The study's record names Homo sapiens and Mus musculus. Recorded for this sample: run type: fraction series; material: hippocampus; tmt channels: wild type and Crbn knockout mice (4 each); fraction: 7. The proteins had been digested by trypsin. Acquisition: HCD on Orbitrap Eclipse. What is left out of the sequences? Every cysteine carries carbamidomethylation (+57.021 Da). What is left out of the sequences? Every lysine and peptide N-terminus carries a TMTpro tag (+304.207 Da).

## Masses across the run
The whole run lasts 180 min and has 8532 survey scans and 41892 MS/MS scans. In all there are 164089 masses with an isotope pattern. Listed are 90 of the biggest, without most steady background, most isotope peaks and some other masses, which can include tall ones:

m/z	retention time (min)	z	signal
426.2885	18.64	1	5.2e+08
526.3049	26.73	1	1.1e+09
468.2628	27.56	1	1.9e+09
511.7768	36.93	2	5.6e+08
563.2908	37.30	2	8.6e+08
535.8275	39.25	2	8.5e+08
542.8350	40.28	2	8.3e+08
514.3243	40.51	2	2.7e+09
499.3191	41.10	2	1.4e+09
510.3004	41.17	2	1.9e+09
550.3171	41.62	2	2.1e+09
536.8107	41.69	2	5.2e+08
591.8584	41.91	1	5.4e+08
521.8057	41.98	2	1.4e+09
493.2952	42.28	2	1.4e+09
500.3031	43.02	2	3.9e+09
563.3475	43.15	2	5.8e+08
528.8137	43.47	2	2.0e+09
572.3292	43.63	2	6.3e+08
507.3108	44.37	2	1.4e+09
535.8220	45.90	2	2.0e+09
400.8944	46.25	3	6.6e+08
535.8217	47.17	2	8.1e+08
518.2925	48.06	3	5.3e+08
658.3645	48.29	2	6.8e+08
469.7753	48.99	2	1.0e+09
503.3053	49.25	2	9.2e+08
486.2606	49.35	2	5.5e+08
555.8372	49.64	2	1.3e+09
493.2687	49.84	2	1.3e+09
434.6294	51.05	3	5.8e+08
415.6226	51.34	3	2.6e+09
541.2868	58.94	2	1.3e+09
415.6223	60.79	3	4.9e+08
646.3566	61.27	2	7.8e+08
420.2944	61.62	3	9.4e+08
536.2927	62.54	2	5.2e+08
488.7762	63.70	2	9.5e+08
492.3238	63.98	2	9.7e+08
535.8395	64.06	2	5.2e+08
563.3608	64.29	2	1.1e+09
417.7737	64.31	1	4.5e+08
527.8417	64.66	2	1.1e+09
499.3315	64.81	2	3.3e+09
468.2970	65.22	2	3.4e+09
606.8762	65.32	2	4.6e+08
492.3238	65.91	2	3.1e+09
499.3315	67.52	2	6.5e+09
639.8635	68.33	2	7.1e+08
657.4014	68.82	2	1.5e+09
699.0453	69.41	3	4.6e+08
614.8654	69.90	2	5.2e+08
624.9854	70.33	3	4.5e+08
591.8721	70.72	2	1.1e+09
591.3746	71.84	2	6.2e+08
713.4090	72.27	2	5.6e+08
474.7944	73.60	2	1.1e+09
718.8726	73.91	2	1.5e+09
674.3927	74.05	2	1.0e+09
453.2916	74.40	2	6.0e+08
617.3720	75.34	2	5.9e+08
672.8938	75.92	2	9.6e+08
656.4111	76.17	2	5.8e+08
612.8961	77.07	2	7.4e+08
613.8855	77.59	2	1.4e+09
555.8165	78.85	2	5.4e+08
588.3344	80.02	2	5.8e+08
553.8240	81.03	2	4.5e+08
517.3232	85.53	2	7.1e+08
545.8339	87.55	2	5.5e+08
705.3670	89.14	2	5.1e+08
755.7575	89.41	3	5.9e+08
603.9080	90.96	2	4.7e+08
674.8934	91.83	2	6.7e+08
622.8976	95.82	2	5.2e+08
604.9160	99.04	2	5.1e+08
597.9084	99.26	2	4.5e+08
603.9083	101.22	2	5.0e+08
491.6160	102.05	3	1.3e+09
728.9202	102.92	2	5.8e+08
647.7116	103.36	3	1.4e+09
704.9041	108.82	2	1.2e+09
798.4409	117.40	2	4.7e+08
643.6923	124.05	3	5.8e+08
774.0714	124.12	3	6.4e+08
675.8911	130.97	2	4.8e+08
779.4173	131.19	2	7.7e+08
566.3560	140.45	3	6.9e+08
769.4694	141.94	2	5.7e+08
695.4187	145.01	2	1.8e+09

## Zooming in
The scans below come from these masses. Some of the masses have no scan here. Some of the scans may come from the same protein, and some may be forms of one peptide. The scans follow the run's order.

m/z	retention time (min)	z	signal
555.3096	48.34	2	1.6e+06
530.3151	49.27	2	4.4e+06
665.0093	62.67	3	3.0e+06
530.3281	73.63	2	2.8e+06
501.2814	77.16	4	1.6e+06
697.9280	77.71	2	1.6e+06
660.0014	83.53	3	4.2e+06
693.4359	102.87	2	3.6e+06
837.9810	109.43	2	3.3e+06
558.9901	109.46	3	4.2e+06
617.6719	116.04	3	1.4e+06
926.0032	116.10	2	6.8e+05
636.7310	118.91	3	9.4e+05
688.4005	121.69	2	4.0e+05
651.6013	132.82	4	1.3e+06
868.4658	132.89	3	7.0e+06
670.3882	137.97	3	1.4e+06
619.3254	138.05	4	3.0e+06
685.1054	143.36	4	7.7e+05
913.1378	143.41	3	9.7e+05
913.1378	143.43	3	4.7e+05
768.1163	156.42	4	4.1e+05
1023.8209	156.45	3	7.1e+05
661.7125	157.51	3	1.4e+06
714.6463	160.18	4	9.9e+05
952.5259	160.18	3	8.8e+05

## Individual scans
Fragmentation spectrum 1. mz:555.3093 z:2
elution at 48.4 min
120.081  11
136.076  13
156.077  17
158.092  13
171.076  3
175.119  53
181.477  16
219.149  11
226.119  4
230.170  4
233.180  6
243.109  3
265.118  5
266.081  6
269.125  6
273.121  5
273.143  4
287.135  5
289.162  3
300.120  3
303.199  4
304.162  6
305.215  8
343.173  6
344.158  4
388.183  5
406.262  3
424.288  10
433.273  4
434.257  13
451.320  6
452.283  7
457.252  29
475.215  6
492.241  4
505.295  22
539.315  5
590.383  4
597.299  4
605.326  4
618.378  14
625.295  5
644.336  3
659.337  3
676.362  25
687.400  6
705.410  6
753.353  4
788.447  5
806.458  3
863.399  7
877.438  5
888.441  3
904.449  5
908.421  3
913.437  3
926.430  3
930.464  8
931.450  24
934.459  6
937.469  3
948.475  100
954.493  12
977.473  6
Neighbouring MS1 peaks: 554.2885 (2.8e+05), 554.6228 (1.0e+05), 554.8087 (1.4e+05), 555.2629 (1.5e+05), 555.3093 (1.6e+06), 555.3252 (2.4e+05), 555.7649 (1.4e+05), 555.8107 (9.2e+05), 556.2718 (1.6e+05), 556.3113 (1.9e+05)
Top hit: EALSTER
Certainty: 99%
Runners-up: none found
Source protein: Protein kinase C delta type (Prkcd, P28867) (or a close relative)
Identified fragments: {"y1": 175.119, "y2": 304.162, "y4": 492.241, "y5": 605.326, "y6": 676.362, "b1": 434.257, "b2": 505.295, "b3": 618.378, "b4": 705.410, "b5": 806.458, "y1-NH3": 158.092, "y2-NH3": 287.135, "y3-NH3": 388.183, "y4-NH3": 475.215, "y6-NH3": 659.337, "b4-H2O": 687.400, "b5-H2O": 788.447, "a1": 406.262, "a3": 590.383, "tag ion": 305.215}

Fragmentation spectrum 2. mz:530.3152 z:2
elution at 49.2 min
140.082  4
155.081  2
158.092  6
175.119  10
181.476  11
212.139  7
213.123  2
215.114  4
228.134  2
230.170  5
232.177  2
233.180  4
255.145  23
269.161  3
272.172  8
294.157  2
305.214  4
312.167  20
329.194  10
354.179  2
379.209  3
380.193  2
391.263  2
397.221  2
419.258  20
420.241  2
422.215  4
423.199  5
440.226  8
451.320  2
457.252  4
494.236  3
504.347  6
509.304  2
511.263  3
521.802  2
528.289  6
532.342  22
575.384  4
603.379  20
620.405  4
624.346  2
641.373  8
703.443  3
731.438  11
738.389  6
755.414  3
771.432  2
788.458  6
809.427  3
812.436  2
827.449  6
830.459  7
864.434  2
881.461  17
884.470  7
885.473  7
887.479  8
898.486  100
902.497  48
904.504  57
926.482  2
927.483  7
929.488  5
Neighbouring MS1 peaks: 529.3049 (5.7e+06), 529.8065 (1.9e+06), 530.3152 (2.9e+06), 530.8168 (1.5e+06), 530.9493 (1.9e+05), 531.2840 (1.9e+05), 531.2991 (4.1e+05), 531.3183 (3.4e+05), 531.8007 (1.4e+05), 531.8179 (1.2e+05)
Top hit: NLAQGPR
Certainty: 99%
Runners-up: none found
Source protein: RING finger and CHY zinc finger domain-containing protein 1 (Rchy1, Q9CR50)
Identified fragments: {"y1": 175.119, "y2": 272.172, "y3": 329.194, "y4": 457.252, "y5": 528.289, "y6": 641.373, "b1": 419.258, "b2": 532.342, "b3": 603.379, "b4": 731.438, "b5": 788.458, "y1-NH3": 158.092, "y2-NH3": 255.145, "y3-NH3": 312.167, "y4-NH3": 440.226, "y5-NH3": 511.263, "y6-NH3": 624.346, "b5-NH3": 771.432, "a1": 391.263, "a2": 504.347, "a3": 575.384, "a4": 703.443, "precursor-NH3++": 521.802, "internal AQGP": 354.179, "tag ion": 305.214}

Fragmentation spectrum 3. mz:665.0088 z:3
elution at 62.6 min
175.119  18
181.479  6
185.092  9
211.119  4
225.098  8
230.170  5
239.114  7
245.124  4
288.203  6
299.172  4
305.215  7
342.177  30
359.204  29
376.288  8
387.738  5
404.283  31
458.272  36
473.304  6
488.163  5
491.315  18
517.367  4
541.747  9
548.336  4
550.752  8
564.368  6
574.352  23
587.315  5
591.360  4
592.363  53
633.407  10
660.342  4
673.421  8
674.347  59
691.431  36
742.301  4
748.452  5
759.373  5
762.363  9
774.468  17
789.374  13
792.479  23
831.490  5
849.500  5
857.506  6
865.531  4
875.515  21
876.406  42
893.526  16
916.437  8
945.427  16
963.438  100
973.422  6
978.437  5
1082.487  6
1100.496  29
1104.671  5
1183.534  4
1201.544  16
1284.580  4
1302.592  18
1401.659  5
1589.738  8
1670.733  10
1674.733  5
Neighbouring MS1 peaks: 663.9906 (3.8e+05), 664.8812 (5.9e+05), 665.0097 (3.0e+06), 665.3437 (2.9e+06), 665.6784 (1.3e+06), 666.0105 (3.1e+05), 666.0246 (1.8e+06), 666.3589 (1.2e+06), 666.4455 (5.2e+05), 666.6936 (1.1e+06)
Top hit: VSTVTTHSSDSEVPSR
Certainty: 99%
Runners-up: none found
Source protein: Clusterin (Clu, Q06890)
Identified fragments: {"y1": 175.119, "y3": 359.204, "y4": 458.272, "y5": 587.315, "y6": 674.347, "y7": 789.374, "y8": 876.406, "y9": 963.438, "y10": 1100.496, "y10++": 550.752, "y11": 1201.544, "y12": 1302.592, "y13": 1401.659, "y15": 1589.738, "b1": 404.283, "b2": 491.315, "b3": 592.363, "b4": 691.431, "b5": 792.479, "b6": 893.526, "b10++": 660.342, "y2-NH3": 245.124, "y3-NH3": 342.177, "y9-H2O": 945.427, "y10-H2O": 1082.487, "y10-H2O++": 541.747, "y11-H2O": 1183.534, "y12-H2O": 1284.580, "b2-H2O": 473.304, "b3-H2O": 574.352, "b4-H2O": 673.421, "b5-H2O": 774.468, "b6-H2O": 875.515, "b12-H2O++": 759.373, "a1": 376.288, "a3": 564.368, "a6": 865.531, "internal PS": 185.092, "internal TH-CO": 211.119, "internal HS": 225.098, "internal TH": 239.114, "tag ion": 305.215}

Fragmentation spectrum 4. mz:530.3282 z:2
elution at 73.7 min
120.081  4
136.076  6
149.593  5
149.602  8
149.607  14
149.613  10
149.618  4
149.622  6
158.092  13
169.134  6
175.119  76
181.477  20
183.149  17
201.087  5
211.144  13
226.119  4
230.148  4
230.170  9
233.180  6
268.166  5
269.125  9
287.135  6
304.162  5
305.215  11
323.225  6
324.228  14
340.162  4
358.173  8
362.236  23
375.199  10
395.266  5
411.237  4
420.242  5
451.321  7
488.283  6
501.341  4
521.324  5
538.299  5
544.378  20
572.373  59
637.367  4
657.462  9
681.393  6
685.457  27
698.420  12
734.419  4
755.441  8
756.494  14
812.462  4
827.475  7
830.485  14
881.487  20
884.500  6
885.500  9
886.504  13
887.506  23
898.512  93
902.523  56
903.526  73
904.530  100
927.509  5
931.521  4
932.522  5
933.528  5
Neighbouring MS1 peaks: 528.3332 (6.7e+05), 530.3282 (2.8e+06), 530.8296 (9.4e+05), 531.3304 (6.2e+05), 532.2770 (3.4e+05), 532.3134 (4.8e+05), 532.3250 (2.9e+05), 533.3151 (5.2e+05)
Top hit: GPLLAER
Certainty: 99%
Runners-up: none found
Source protein: Ubiquitin carboxyl-terminal hydrolase CYLD (Cyld, Q80TQ2) (or a close relative)
Identified fragments: {"y1": 175.119, "y2": 304.162, "y3": 375.199, "y4": 488.283, "y6": 698.420, "b1": 362.236, "b3": 572.373, "b4": 685.457, "b5": 756.494, "y1-NH3": 158.092, "y2-NH3": 287.135, "y3-NH3": 358.173, "y6-NH3": 681.393, "a3": 544.378, "a4": 657.462, "precursor-H2O++": 521.324, "internal PLL": 324.228, "internal PLLA": 395.266, "tag ion": 305.215}

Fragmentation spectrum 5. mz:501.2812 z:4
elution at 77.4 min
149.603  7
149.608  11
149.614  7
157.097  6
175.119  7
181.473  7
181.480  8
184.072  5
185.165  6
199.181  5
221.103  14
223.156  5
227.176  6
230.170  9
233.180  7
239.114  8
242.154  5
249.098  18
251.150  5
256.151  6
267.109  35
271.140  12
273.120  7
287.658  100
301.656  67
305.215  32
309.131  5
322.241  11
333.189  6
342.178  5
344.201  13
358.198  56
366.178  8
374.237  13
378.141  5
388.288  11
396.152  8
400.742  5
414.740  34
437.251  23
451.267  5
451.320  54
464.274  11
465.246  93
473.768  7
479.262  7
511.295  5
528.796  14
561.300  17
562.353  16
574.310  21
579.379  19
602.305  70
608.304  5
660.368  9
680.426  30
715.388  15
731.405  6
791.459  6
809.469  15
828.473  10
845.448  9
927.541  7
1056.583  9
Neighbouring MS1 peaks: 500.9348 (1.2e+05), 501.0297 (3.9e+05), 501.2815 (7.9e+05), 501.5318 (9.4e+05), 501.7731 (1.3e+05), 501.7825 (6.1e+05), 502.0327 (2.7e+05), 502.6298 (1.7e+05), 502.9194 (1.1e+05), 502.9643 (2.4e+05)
Top hit: CHLLVEHETQK
Certainty: 99%
Runners-up: none found
Source protein: STE20-like serine/threonine-protein kinase (Slk, O54988) (or a close relative)
Identified fragments: {"y1": 451.320, "y2": 579.379, "y3": 680.426, "y4": 809.469, "y5++": 473.768, "b1": 465.246, "b2": 602.305, "b2++": 301.656, "b3": 715.388, "b3++": 358.198, "b4": 828.473, "b4++": 414.740, "b5": 927.541, "b5++": 464.274, "b6": 1056.583, "b6++": 528.796, "y2-NH3": 562.353, "y4-H2O": 791.459, "a1": 437.251, "a2": 574.310, "internal LL-CO": 199.181, "internal HL-CO": 223.156, "internal LL": 227.176, "internal EH-CO": 239.114, "internal EH-H2O": 249.098, "internal HL": 251.150, "internal EH": 267.109, "internal VEH": 366.178, "internal EHE-H2O": 378.141, "internal EHE": 396.152, "internal LVEH": 479.262, "tag ion": 305.215}

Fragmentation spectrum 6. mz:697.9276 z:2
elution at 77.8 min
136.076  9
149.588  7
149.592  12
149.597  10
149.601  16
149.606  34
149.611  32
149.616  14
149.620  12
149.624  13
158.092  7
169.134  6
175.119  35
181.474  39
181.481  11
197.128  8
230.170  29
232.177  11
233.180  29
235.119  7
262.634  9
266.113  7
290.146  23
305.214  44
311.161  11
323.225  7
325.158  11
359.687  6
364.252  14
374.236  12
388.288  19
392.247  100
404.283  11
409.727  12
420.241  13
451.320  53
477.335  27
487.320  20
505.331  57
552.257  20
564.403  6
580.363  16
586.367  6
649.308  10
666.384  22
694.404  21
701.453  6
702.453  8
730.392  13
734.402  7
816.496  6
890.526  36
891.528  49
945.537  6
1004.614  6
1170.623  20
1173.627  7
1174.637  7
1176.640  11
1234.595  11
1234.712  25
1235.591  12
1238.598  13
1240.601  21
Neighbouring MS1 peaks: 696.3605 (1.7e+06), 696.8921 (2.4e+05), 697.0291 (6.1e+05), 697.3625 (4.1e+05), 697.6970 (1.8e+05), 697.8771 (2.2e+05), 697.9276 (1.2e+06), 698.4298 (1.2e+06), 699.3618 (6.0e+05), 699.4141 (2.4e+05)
Top hit: SIPVNEK
Certainty: 95%
Runners-up: none found
Source protein: Histone deacetylase complex subunit SAP30 (Sap30, O88574)
Identified fragments: {"y1": 451.320, "y2": 580.363, "y3": 694.404, "y5": 890.526, "b1": 392.247, "b2": 505.331, "b4": 701.453, "b2-H2O": 487.320, "a1": 364.252, "a2": 477.335, "tag ion": 305.214}

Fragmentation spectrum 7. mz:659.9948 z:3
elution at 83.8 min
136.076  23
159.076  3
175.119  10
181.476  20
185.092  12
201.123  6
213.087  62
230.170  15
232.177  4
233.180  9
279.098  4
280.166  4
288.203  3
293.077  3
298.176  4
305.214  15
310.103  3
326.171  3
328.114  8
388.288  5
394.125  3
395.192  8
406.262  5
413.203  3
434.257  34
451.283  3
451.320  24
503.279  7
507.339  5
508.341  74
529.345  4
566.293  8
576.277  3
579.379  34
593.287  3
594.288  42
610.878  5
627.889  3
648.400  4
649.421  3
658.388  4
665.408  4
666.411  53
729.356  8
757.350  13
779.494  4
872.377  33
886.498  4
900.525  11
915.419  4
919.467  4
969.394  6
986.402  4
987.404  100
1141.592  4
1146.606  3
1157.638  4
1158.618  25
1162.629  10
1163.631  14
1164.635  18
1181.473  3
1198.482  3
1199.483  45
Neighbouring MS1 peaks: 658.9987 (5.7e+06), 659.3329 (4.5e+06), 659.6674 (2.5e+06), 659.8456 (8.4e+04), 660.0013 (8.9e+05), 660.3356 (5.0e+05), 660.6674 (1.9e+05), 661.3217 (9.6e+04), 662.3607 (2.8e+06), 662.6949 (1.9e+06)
Top hit: ECYDDPDISAGK
Certainty: 99%
Runners-up: none found
Source protein: Ubiquitin carboxyl-terminal hydrolase CYLD (Cyld, Q80TQ2)
Identified fragments: {"y1": 451.320, "y2": 508.341, "y3": 579.379, "y4": 666.411, "y5": 779.494, "b1": 434.257, "b2": 594.288, "b3": 757.350, "b4": 872.377, "b5": 987.404, "b7": 1199.483, "y4-H2O": 648.400, "b2-H2O": 576.277, "b5-H2O": 969.394, "b7-H2O": 1181.473, "a1": 406.262, "a2": 566.293, "a3": 729.356, "internal SA": 159.076, "internal DP-CO": 185.092, "internal IS": 201.123, "internal DP": 213.087, "internal YD": 279.098, "internal PDI": 326.171, "internal DDP": 328.114, "internal YDD": 394.125, "internal PDIS": 413.203, "immonium Y": 136.076, "tag ion": 305.214}

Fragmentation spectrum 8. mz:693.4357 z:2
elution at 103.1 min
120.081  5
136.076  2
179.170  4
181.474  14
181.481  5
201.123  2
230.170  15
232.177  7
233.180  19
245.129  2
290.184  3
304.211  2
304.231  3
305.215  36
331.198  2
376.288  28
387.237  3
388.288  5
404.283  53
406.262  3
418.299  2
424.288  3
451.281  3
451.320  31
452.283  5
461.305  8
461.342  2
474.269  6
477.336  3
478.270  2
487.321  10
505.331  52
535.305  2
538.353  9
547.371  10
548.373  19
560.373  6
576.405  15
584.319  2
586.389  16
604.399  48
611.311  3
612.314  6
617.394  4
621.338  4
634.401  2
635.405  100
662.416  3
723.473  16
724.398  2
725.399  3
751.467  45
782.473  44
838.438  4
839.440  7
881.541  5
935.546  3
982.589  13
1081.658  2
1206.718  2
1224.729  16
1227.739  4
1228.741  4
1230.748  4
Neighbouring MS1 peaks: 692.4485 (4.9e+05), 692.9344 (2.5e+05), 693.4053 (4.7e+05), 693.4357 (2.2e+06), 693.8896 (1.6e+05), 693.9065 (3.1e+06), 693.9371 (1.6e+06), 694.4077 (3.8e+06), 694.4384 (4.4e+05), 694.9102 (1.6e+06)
Top hit: VTVFPSK
Certainty: 99%
Runners-up: none found
Source protein: Integrin alpha-6 (Itga6, Q61739)
Identified fragments: {"y1": 451.320, "y2": 538.353, "y3": 635.405, "y4": 782.473, "y5": 881.541, "y6": 982.589, "b1": 404.283, "b2": 505.331, "b3": 604.399, "b4": 751.467, "b6": 935.546, "y3-H2O": 617.394, "b2-H2O": 487.321, "b3-H2O": 586.389, "a1": 376.288, "a2": 477.336, "a3": 576.405, "a4": 723.473, "internal TV": 201.123, "internal FP": 245.129, "immonium F": 120.081, "tag ion": 305.215}

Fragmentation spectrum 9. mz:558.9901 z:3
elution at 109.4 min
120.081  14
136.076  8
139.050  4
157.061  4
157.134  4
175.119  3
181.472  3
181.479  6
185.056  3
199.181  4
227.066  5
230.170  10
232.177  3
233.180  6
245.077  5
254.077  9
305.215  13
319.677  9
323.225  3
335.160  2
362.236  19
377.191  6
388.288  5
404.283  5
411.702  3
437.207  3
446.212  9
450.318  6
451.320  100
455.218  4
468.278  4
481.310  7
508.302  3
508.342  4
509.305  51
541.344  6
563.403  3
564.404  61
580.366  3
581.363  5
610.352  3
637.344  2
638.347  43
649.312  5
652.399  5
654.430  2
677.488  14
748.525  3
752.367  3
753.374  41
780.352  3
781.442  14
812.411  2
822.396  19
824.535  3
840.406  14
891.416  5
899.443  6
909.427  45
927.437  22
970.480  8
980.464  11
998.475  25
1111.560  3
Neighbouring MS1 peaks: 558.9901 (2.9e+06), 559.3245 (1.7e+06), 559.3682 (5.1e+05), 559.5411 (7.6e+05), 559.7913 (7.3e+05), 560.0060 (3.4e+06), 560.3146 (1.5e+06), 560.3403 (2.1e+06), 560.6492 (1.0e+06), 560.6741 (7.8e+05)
Top hit: GFEDSSALLK
Certainty: 99%
Runners-up: none found
Source protein: Deoxyhypusine hydroxylase (Dohh, Q99LN9)
Identified fragments: {"y1": 451.320, "y2": 564.404, "y3": 677.488, "y4": 748.525, "b1": 362.236, "b2": 509.305, "b3": 638.347, "b4": 753.374, "b5": 840.406, "b6": 927.437, "b7": 998.475, "b8": 1111.560, "b5-H2O": 822.396, "b6-H2O": 909.427, "b7-H2O": 980.464, "a2": 481.310, "a3": 610.352, "a5": 812.411, "a6": 899.443, "a7": 970.480, "internal ED-H2O": 227.066, "internal ED": 245.077, "immonium F": 120.081, "tag ion": 305.215}

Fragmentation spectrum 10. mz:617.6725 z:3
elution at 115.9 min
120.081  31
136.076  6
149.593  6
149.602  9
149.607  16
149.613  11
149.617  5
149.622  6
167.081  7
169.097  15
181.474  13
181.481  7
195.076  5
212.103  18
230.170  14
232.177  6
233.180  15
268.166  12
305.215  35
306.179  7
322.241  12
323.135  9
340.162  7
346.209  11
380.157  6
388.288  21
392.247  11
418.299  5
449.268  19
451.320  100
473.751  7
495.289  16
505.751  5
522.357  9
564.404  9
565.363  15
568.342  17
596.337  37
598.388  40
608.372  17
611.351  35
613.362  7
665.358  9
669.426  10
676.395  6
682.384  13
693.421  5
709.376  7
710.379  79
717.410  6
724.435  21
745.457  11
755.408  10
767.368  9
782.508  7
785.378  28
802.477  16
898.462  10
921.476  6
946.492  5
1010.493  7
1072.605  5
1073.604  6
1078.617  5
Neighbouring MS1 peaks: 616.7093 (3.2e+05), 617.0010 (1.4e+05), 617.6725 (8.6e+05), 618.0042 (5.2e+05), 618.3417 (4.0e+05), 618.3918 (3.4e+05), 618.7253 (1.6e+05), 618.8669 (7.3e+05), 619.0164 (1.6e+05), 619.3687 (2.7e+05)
Top hit: SGFNPNQGFFK
Certainty: 99%
Runners-up: none found
Source protein: Ubiquitin-protein ligase E3C (Ube3c, Q80U95)
Identified fragments: {"y1": 451.320, "y2": 598.388, "y3": 745.457, "y4": 802.477, "b1": 392.247, "b2": 449.268, "b3": 596.337, "b4": 710.379, "b6": 921.476, "a3": 568.342, "a4": 682.384, "internal PNQ": 340.162, "immonium F": 120.081, "tag ion": 305.215}

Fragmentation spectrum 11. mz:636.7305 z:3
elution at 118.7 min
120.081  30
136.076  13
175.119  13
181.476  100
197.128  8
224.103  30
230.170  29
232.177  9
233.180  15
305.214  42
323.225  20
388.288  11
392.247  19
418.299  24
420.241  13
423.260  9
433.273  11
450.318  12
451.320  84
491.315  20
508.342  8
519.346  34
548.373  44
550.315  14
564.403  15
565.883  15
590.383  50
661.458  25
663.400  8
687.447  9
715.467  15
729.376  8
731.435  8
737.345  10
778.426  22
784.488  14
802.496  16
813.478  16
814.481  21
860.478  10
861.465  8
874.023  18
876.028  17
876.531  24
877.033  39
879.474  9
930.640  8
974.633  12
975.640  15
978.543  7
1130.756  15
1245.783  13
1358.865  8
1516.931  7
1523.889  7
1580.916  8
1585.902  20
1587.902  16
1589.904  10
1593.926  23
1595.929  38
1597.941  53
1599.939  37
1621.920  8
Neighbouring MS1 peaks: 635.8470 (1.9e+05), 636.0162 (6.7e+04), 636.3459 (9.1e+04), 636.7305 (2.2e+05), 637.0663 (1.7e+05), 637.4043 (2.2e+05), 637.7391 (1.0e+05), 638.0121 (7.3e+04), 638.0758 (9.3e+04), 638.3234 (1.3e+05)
Top hit: SSALDTVLLRPK
Certainty: 99%
Runners-up: none found
Source protein: Ubiquitin carboxyl-terminal hydrolase CYLD (Cyld, Q80TQ2)
Identified fragments: {"y1": 451.320, "y2": 548.373, "y5": 930.640, "y7": 1130.756, "y7++": 565.883, "y8": 1245.783, "y9": 1358.865, "y11": 1516.931, "b1": 392.247, "b3": 550.315, "b4": 663.400, "b5": 778.426, "b6": 879.474, "b7": 978.543, "y3-NH3": 687.447, "b6-H2O": 861.465, "tag ion": 305.214}

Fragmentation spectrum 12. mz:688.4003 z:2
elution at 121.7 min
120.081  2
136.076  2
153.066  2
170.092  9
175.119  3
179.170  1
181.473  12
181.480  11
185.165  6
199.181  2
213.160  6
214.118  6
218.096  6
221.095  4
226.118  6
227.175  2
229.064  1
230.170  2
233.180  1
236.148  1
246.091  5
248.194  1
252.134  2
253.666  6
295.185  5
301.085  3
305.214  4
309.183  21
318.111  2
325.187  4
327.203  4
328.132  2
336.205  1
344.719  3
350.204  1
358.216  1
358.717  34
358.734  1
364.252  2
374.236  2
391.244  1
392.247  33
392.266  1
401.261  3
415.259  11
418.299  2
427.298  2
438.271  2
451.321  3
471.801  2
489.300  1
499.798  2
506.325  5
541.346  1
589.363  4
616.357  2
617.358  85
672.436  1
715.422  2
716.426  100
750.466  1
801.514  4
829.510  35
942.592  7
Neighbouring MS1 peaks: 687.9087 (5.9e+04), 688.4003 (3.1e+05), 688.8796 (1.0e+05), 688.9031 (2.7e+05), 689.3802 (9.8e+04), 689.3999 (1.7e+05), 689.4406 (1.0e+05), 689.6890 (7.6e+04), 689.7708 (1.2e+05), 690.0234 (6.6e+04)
Top hit: SPQVILVNMA
Certainty: 99%
Runners-up: none found
Source protein: Ribosome-recycling factor, mitochondrial (Mrrf, Q9D6S7)
Identified fragments: {"y2": 221.095, "b1": 392.247, "b2": 489.300, "b3": 617.358, "b4": 716.426, "b5": 829.510, "b6": 942.592, "y3-NH3": 318.111, "a1": 364.252, "a3": 589.363, "a5": 801.514, "internal VI-CO": 185.165, "internal IL-CO": 199.181, "internal VI": 213.160, "internal VN": 214.118, "internal NM-CO": 218.096, "internal PQ": 226.118, "internal IL": 227.175, "internal NM": 246.091, "internal PQV": 325.187, "internal LVN": 327.203, "internal PQVI": 438.271, "tag ion": 305.214}

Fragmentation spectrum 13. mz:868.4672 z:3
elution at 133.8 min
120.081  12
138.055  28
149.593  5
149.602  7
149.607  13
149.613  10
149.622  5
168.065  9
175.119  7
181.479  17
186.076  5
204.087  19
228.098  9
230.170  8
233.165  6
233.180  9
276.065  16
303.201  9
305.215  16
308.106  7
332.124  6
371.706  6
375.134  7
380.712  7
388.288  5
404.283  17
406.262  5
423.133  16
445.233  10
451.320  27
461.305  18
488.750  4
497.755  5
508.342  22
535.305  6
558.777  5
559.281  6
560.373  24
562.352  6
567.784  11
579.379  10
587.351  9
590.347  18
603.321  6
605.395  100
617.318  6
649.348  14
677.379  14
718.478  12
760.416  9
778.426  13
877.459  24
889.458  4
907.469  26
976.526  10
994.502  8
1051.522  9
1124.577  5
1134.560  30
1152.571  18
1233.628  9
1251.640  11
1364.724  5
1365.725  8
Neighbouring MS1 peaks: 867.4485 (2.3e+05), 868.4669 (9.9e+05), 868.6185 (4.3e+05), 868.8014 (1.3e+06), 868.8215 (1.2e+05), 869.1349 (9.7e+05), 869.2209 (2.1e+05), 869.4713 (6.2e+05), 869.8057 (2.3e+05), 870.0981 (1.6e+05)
Top hit: VGESTESGTVIFCDVLPGK
Certainty: 99%
Runners-up: none found
Source protein: Ubiquitin carboxyl-terminal hydrolase CYLD (Cyld, Q80TQ2)
Identified fragments: {"y1": 451.320, "y2": 508.342, "y3": 605.395, "y3++": 303.201, "y4": 718.478, "b1": 404.283, "b2": 461.305, "b3": 590.347, "b4": 677.379, "b5": 778.426, "b6": 907.469, "b7": 994.502, "b8": 1051.522, "b9": 1152.571, "b10": 1251.640, "b11": 1364.724, "b5-H2O": 760.416, "b6-H2O": 889.458, "b9-H2O": 1134.560, "b10-H2O": 1233.628, "a3": 562.352, "a9": 1124.577, "internal CD": 276.065, "internal FC": 308.106, "internal CDV": 375.134, "internal FCD": 423.133, "immonium F": 120.081, "tag ion": 305.215, "b11 13C": 1365.725}

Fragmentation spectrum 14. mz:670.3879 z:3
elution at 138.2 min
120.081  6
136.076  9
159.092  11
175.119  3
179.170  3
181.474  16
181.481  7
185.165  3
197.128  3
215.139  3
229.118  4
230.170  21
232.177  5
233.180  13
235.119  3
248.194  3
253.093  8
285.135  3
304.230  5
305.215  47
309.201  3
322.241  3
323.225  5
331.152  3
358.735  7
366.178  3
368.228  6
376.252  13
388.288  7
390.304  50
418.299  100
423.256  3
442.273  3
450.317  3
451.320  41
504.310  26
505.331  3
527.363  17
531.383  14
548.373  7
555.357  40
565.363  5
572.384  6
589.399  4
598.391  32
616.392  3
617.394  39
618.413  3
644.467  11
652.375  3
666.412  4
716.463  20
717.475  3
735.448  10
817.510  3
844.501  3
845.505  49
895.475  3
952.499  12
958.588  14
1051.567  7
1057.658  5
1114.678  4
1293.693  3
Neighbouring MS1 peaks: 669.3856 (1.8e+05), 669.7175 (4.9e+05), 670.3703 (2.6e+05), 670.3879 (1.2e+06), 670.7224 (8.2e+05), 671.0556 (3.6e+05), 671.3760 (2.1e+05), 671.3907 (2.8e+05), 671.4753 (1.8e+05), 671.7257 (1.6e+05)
Top hit: AQLVEIVGCHFK
Certainty: 99%
Runners-up: none found
Source protein: Histone deacetylase complex subunit SAP30 (Sap30, O88574)
Identified fragments: {"y1": 451.320, "y2": 598.391, "y3": 735.448, "y3++": 368.228, "y4": 895.475, "y5": 952.499, "y6": 1051.567, "y8": 1293.693, "b1": 376.252, "b2": 504.310, "b3": 617.394, "b4": 716.463, "b5": 845.505, "b6": 958.588, "b7": 1057.658, "b8": 1114.678, "a3": 589.399, "a5": 817.510, "immonium F": 120.081, "tag ion": 305.215}

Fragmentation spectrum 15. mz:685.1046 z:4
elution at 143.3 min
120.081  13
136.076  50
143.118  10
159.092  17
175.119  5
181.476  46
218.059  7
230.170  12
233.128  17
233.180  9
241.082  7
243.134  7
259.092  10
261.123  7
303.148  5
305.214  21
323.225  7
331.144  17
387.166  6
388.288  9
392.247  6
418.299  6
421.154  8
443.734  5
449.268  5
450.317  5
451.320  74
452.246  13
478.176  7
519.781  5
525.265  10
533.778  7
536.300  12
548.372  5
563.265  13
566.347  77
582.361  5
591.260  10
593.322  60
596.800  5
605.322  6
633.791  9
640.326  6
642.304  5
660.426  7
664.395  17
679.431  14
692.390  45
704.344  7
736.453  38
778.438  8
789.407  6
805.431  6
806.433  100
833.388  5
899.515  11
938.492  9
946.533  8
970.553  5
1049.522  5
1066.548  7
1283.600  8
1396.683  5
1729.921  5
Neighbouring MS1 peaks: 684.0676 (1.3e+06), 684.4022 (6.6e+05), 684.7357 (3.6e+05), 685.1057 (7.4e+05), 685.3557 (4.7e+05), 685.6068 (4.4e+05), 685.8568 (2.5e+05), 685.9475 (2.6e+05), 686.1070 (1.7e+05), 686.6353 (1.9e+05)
Top hit: SGSGVNPYCGLIEEAYGLDK
Certainty: 99%
Runners-up: none found
Source protein: Importin subunit alpha-7 (Kpna6, O35345)
Identified fragments: {"y1": 451.320, "y2": 566.347, "y3": 679.431, "y4": 736.453, "y5": 899.515, "y6": 970.553, "b1": 392.247, "b2": 449.268, "b3": 536.300, "b4": 593.322, "b5": 692.390, "b6": 806.433, "b8": 1066.548, "b10": 1283.600, "b11": 1396.683, "b6-NH3": 789.407, "b8-NH3": 1049.522, "a5": 664.395, "a6": 778.438, "internal CG": 218.059, "internal PY-CO": 233.128, "internal EE-H2O": 241.082, "internal IE": 243.134, "internal EE": 259.092, "internal PY": 261.123, "internal CGL": 331.144, "internal PYC": 421.154, "internal PYCG": 478.176, "internal PYCGL": 591.260, "internal PYCGLI": 704.344, "immonium Y": 136.076, "tag ion": 305.214}

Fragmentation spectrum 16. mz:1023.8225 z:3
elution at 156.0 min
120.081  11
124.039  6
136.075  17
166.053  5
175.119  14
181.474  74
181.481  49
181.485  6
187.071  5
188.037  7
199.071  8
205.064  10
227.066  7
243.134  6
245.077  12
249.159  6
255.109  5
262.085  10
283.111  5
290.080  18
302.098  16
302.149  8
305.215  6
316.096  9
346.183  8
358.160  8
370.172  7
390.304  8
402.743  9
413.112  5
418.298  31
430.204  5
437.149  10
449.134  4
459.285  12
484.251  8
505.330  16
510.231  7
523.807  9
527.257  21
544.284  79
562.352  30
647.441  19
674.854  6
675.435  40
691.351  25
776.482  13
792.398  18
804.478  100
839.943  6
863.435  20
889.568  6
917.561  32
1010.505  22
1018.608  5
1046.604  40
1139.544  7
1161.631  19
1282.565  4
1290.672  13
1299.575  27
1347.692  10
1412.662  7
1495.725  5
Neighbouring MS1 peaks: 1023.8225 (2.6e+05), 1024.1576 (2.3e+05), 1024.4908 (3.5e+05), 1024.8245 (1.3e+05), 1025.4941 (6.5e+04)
Top hit: LSGLELEDEGM[Oxidation]YICEFATFPTGNR
Certainty: 99%
Runners-up: none found
Source protein: Nectin-1 (Nectin1, Q9JKF6)
Identified fragments: {"y1": 175.119, "y3": 346.183, "y5": 544.284, "y6": 691.351, "y7": 792.398, "y8": 863.435, "y9": 1010.505, "y10": 1139.544, "y11": 1299.575, "y12": 1412.662, "b1": 418.298, "b2": 505.330, "b3": 562.352, "b4": 675.435, "b5": 804.478, "b6": 917.561, "b7": 1046.604, "b8": 1161.631, "b9": 1290.672, "b10": 1347.692, "y4-NH3": 430.204, "y5-NH3": 527.257, "a1": 390.304, "a4": 647.441, "a5": 776.482, "a6": 889.568, "a7": 1018.608, "internal EG": 187.071, "internal GM[Oxidation]": 205.064, "internal ED-H2O": 227.066, "internal LE": 243.134, "internal ED": 245.077, "internal CE-CO": 262.085, "internal CE": 290.080, "internal DEG": 302.098, "internal LED": 358.160, "internal PTGN": 370.172, "internal CEF": 437.149, "internal DEGM[Oxidation]": 449.134, "immonium F": 120.081, "immonium Y": 136.075, "tag ion": 305.215}

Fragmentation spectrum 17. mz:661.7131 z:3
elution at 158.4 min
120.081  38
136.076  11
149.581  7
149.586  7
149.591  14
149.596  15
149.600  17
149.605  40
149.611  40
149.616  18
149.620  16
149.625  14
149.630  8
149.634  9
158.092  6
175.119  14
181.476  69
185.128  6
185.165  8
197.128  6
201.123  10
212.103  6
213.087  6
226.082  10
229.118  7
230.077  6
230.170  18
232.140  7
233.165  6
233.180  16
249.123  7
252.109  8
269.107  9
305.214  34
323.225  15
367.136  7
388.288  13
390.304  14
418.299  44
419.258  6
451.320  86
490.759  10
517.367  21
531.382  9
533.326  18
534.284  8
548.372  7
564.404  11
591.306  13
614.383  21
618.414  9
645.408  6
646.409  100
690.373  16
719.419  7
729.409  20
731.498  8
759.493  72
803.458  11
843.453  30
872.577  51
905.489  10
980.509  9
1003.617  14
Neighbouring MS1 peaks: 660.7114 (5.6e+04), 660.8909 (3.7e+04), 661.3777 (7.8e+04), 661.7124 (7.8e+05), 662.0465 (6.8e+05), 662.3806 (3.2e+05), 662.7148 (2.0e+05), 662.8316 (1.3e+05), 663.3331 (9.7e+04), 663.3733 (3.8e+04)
Top hit: LVELLMHNDYK
Certainty: 99%
Runners-up: none found
Source protein: Importin subunit alpha-7 (Kpna6, O35345) (or a close relative)
Identified fragments: {"y1": 451.320, "y2": 614.383, "y3": 729.409, "y4": 843.453, "y5": 980.509, "y5++": 490.759, "b1": 418.299, "b2": 517.367, "b3": 646.409, "b4": 759.493, "b5": 872.577, "b6": 1003.617, "a1": 390.304, "a3": 618.414, "a4": 731.498, "internal VE-CO": 201.123, "internal VE": 229.118, "internal ND": 230.077, "internal HN": 252.109, "internal MH": 269.107, "internal HND": 367.136, "immonium Y": 136.076, "tag ion": 305.214}

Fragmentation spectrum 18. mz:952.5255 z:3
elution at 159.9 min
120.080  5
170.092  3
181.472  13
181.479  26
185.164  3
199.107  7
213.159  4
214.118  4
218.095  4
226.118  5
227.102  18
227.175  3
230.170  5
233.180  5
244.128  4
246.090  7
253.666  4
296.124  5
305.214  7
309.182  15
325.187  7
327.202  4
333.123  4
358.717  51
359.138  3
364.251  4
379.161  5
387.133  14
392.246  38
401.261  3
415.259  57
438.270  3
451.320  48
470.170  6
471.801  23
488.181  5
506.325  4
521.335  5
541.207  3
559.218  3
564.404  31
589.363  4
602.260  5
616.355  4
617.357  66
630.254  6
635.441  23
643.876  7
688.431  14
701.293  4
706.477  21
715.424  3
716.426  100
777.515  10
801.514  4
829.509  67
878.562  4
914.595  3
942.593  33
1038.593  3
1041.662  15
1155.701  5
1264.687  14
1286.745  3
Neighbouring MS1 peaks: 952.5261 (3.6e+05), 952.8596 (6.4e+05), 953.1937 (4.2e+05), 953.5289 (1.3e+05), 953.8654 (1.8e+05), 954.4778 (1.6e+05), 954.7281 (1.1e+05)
Against scan 12, this peptide measures about 1479.77 Da heavier. The peaks in common include scan 12's b1, b3, b4, b5 and b6.
Top hit: SPQVILVNMASFPECTAAAIK
Certainty: 99%
Runners-up: none found
Source protein: Ribosome-recycling factor, mitochondrial (Mrrf, Q9D6S7)
Identified fragments: {"y1": 451.320, "y2": 564.404, "y3": 635.441, "y4": 706.477, "y5": 777.515, "y6": 878.562, "y7": 1038.593, "y9": 1264.687, "b1": 392.246, "b3": 617.357, "b4": 716.426, "b5": 829.509, "b6": 942.593, "b7": 1041.662, "b8": 1155.701, "b9": 1286.745, "a1": 364.251, "a3": 589.363, "a4": 688.431, "a5": 801.514, "a6": 914.595, "internal VI-CO": 185.164, "internal PE-CO": 199.107, "internal VI": 213.159, "internal VN": 214.118, "internal NM-CO": 218.095, "internal PQ": 226.118, "internal PE": 227.102, "internal IL": 227.175, "internal TAA": 244.128, "internal NM": 246.090, "internal PQV": 325.187, "internal LVN": 327.202, "internal CTA": 333.123, "internal PEC": 387.133, "internal PQVI": 438.270, "internal PECT": 488.181, "internal PECTA": 559.218, "internal PECTAA": 630.254, "immonium F": 120.080, "tag ion": 305.214}

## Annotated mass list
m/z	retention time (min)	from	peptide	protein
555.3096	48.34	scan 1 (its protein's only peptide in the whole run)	EALSTER	Prkcd (or a close relative) (rests on one peptide)
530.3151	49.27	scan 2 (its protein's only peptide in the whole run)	NLAQGPR	Rchy1 (rests on one peptide)
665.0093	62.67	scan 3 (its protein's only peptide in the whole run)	VSTVTTHSSDSEVPSR	Clu (rests on one peptide)
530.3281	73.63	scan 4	GPLLAER	Cyld (or a close relative)
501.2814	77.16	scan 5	CHLLVEHETQK	Slk (or a close relative)
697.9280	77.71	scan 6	SIPVNEK	Sap30
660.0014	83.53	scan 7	ECYDDPDISAGK	Cyld
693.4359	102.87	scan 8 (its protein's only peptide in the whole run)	VTVFPSK	Itga6 (rests on one peptide)
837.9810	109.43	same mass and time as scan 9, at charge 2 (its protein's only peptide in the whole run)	GFEDSSALLK	Dohh (rests on one peptide)
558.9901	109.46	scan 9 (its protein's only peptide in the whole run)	GFEDSSALLK	Dohh (rests on one peptide)
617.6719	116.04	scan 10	SGFNPNQGFFK	Ube3c
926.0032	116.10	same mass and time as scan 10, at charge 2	SGFNPNQGFFK	Ube3c
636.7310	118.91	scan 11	SSALDTVLLRPK	Cyld
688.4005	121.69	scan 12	SPQVILVNMA	Mrrf
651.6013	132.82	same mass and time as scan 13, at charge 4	VGESTESGTVIFCDVLPGK	Cyld
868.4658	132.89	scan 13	VGESTESGTVIFCDVLPGK	Cyld
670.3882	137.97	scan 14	AQLVEIVGCHFK	Sap30
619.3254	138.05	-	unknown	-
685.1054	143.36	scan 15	SGSGVNPYCGLIEEAYGLDK	Kpna6
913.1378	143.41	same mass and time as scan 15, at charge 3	SGSGVNPYCGLIEEAYGLDK	Kpna6
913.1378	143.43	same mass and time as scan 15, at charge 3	SGSGVNPYCGLIEEAYGLDK	Kpna6
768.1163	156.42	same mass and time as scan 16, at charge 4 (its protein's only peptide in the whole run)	LSGLELEDEGM[Oxidation]YICEFATFPTGNR	Nectin1 (rests on one peptide)
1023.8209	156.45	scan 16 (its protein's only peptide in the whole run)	LSGLELEDEGM[Oxidation]YICEFATFPTGNR	Nectin1 (rests on one peptide)
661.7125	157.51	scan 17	LVELLMHNDYK	Kpna6 (or a close relative)
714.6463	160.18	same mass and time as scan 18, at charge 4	SPQVILVNMASFPECTAAAIK	Mrrf
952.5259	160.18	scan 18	SPQVILVNMASFPECTAAAIK	Mrrf

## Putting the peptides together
- Scans 4, 7, 11 and 13: 4 peptides of Ubiquitin carboxyl-terminal hydrolase CYLD (Cyld, Q80TQ2). These scans cover residues 150-156, 240-258, 610-621 and 797-808 of its 952 residues. 1 of the peptides could also come from a close relative.
- Scans 6 and 14: 2 peptides of Histone deacetylase complex subunit SAP30 (Sap30, O88574). These scans cover residues 176-194 of its 220 residues.
- Scans 12 and 18: 2 peptides of Ribosome-recycling factor, mitochondrial (Mrrf, Q9D6S7). These scans cover residues 140-160 of its 262 residues.
- Scans 15 and 17: 2 peptides of Importin subunit alpha-7 (Kpna6, O35345). These scans cover residues 299-309 and 459-478 of its 536 residues. 1 of the peptides could also come from a close relative.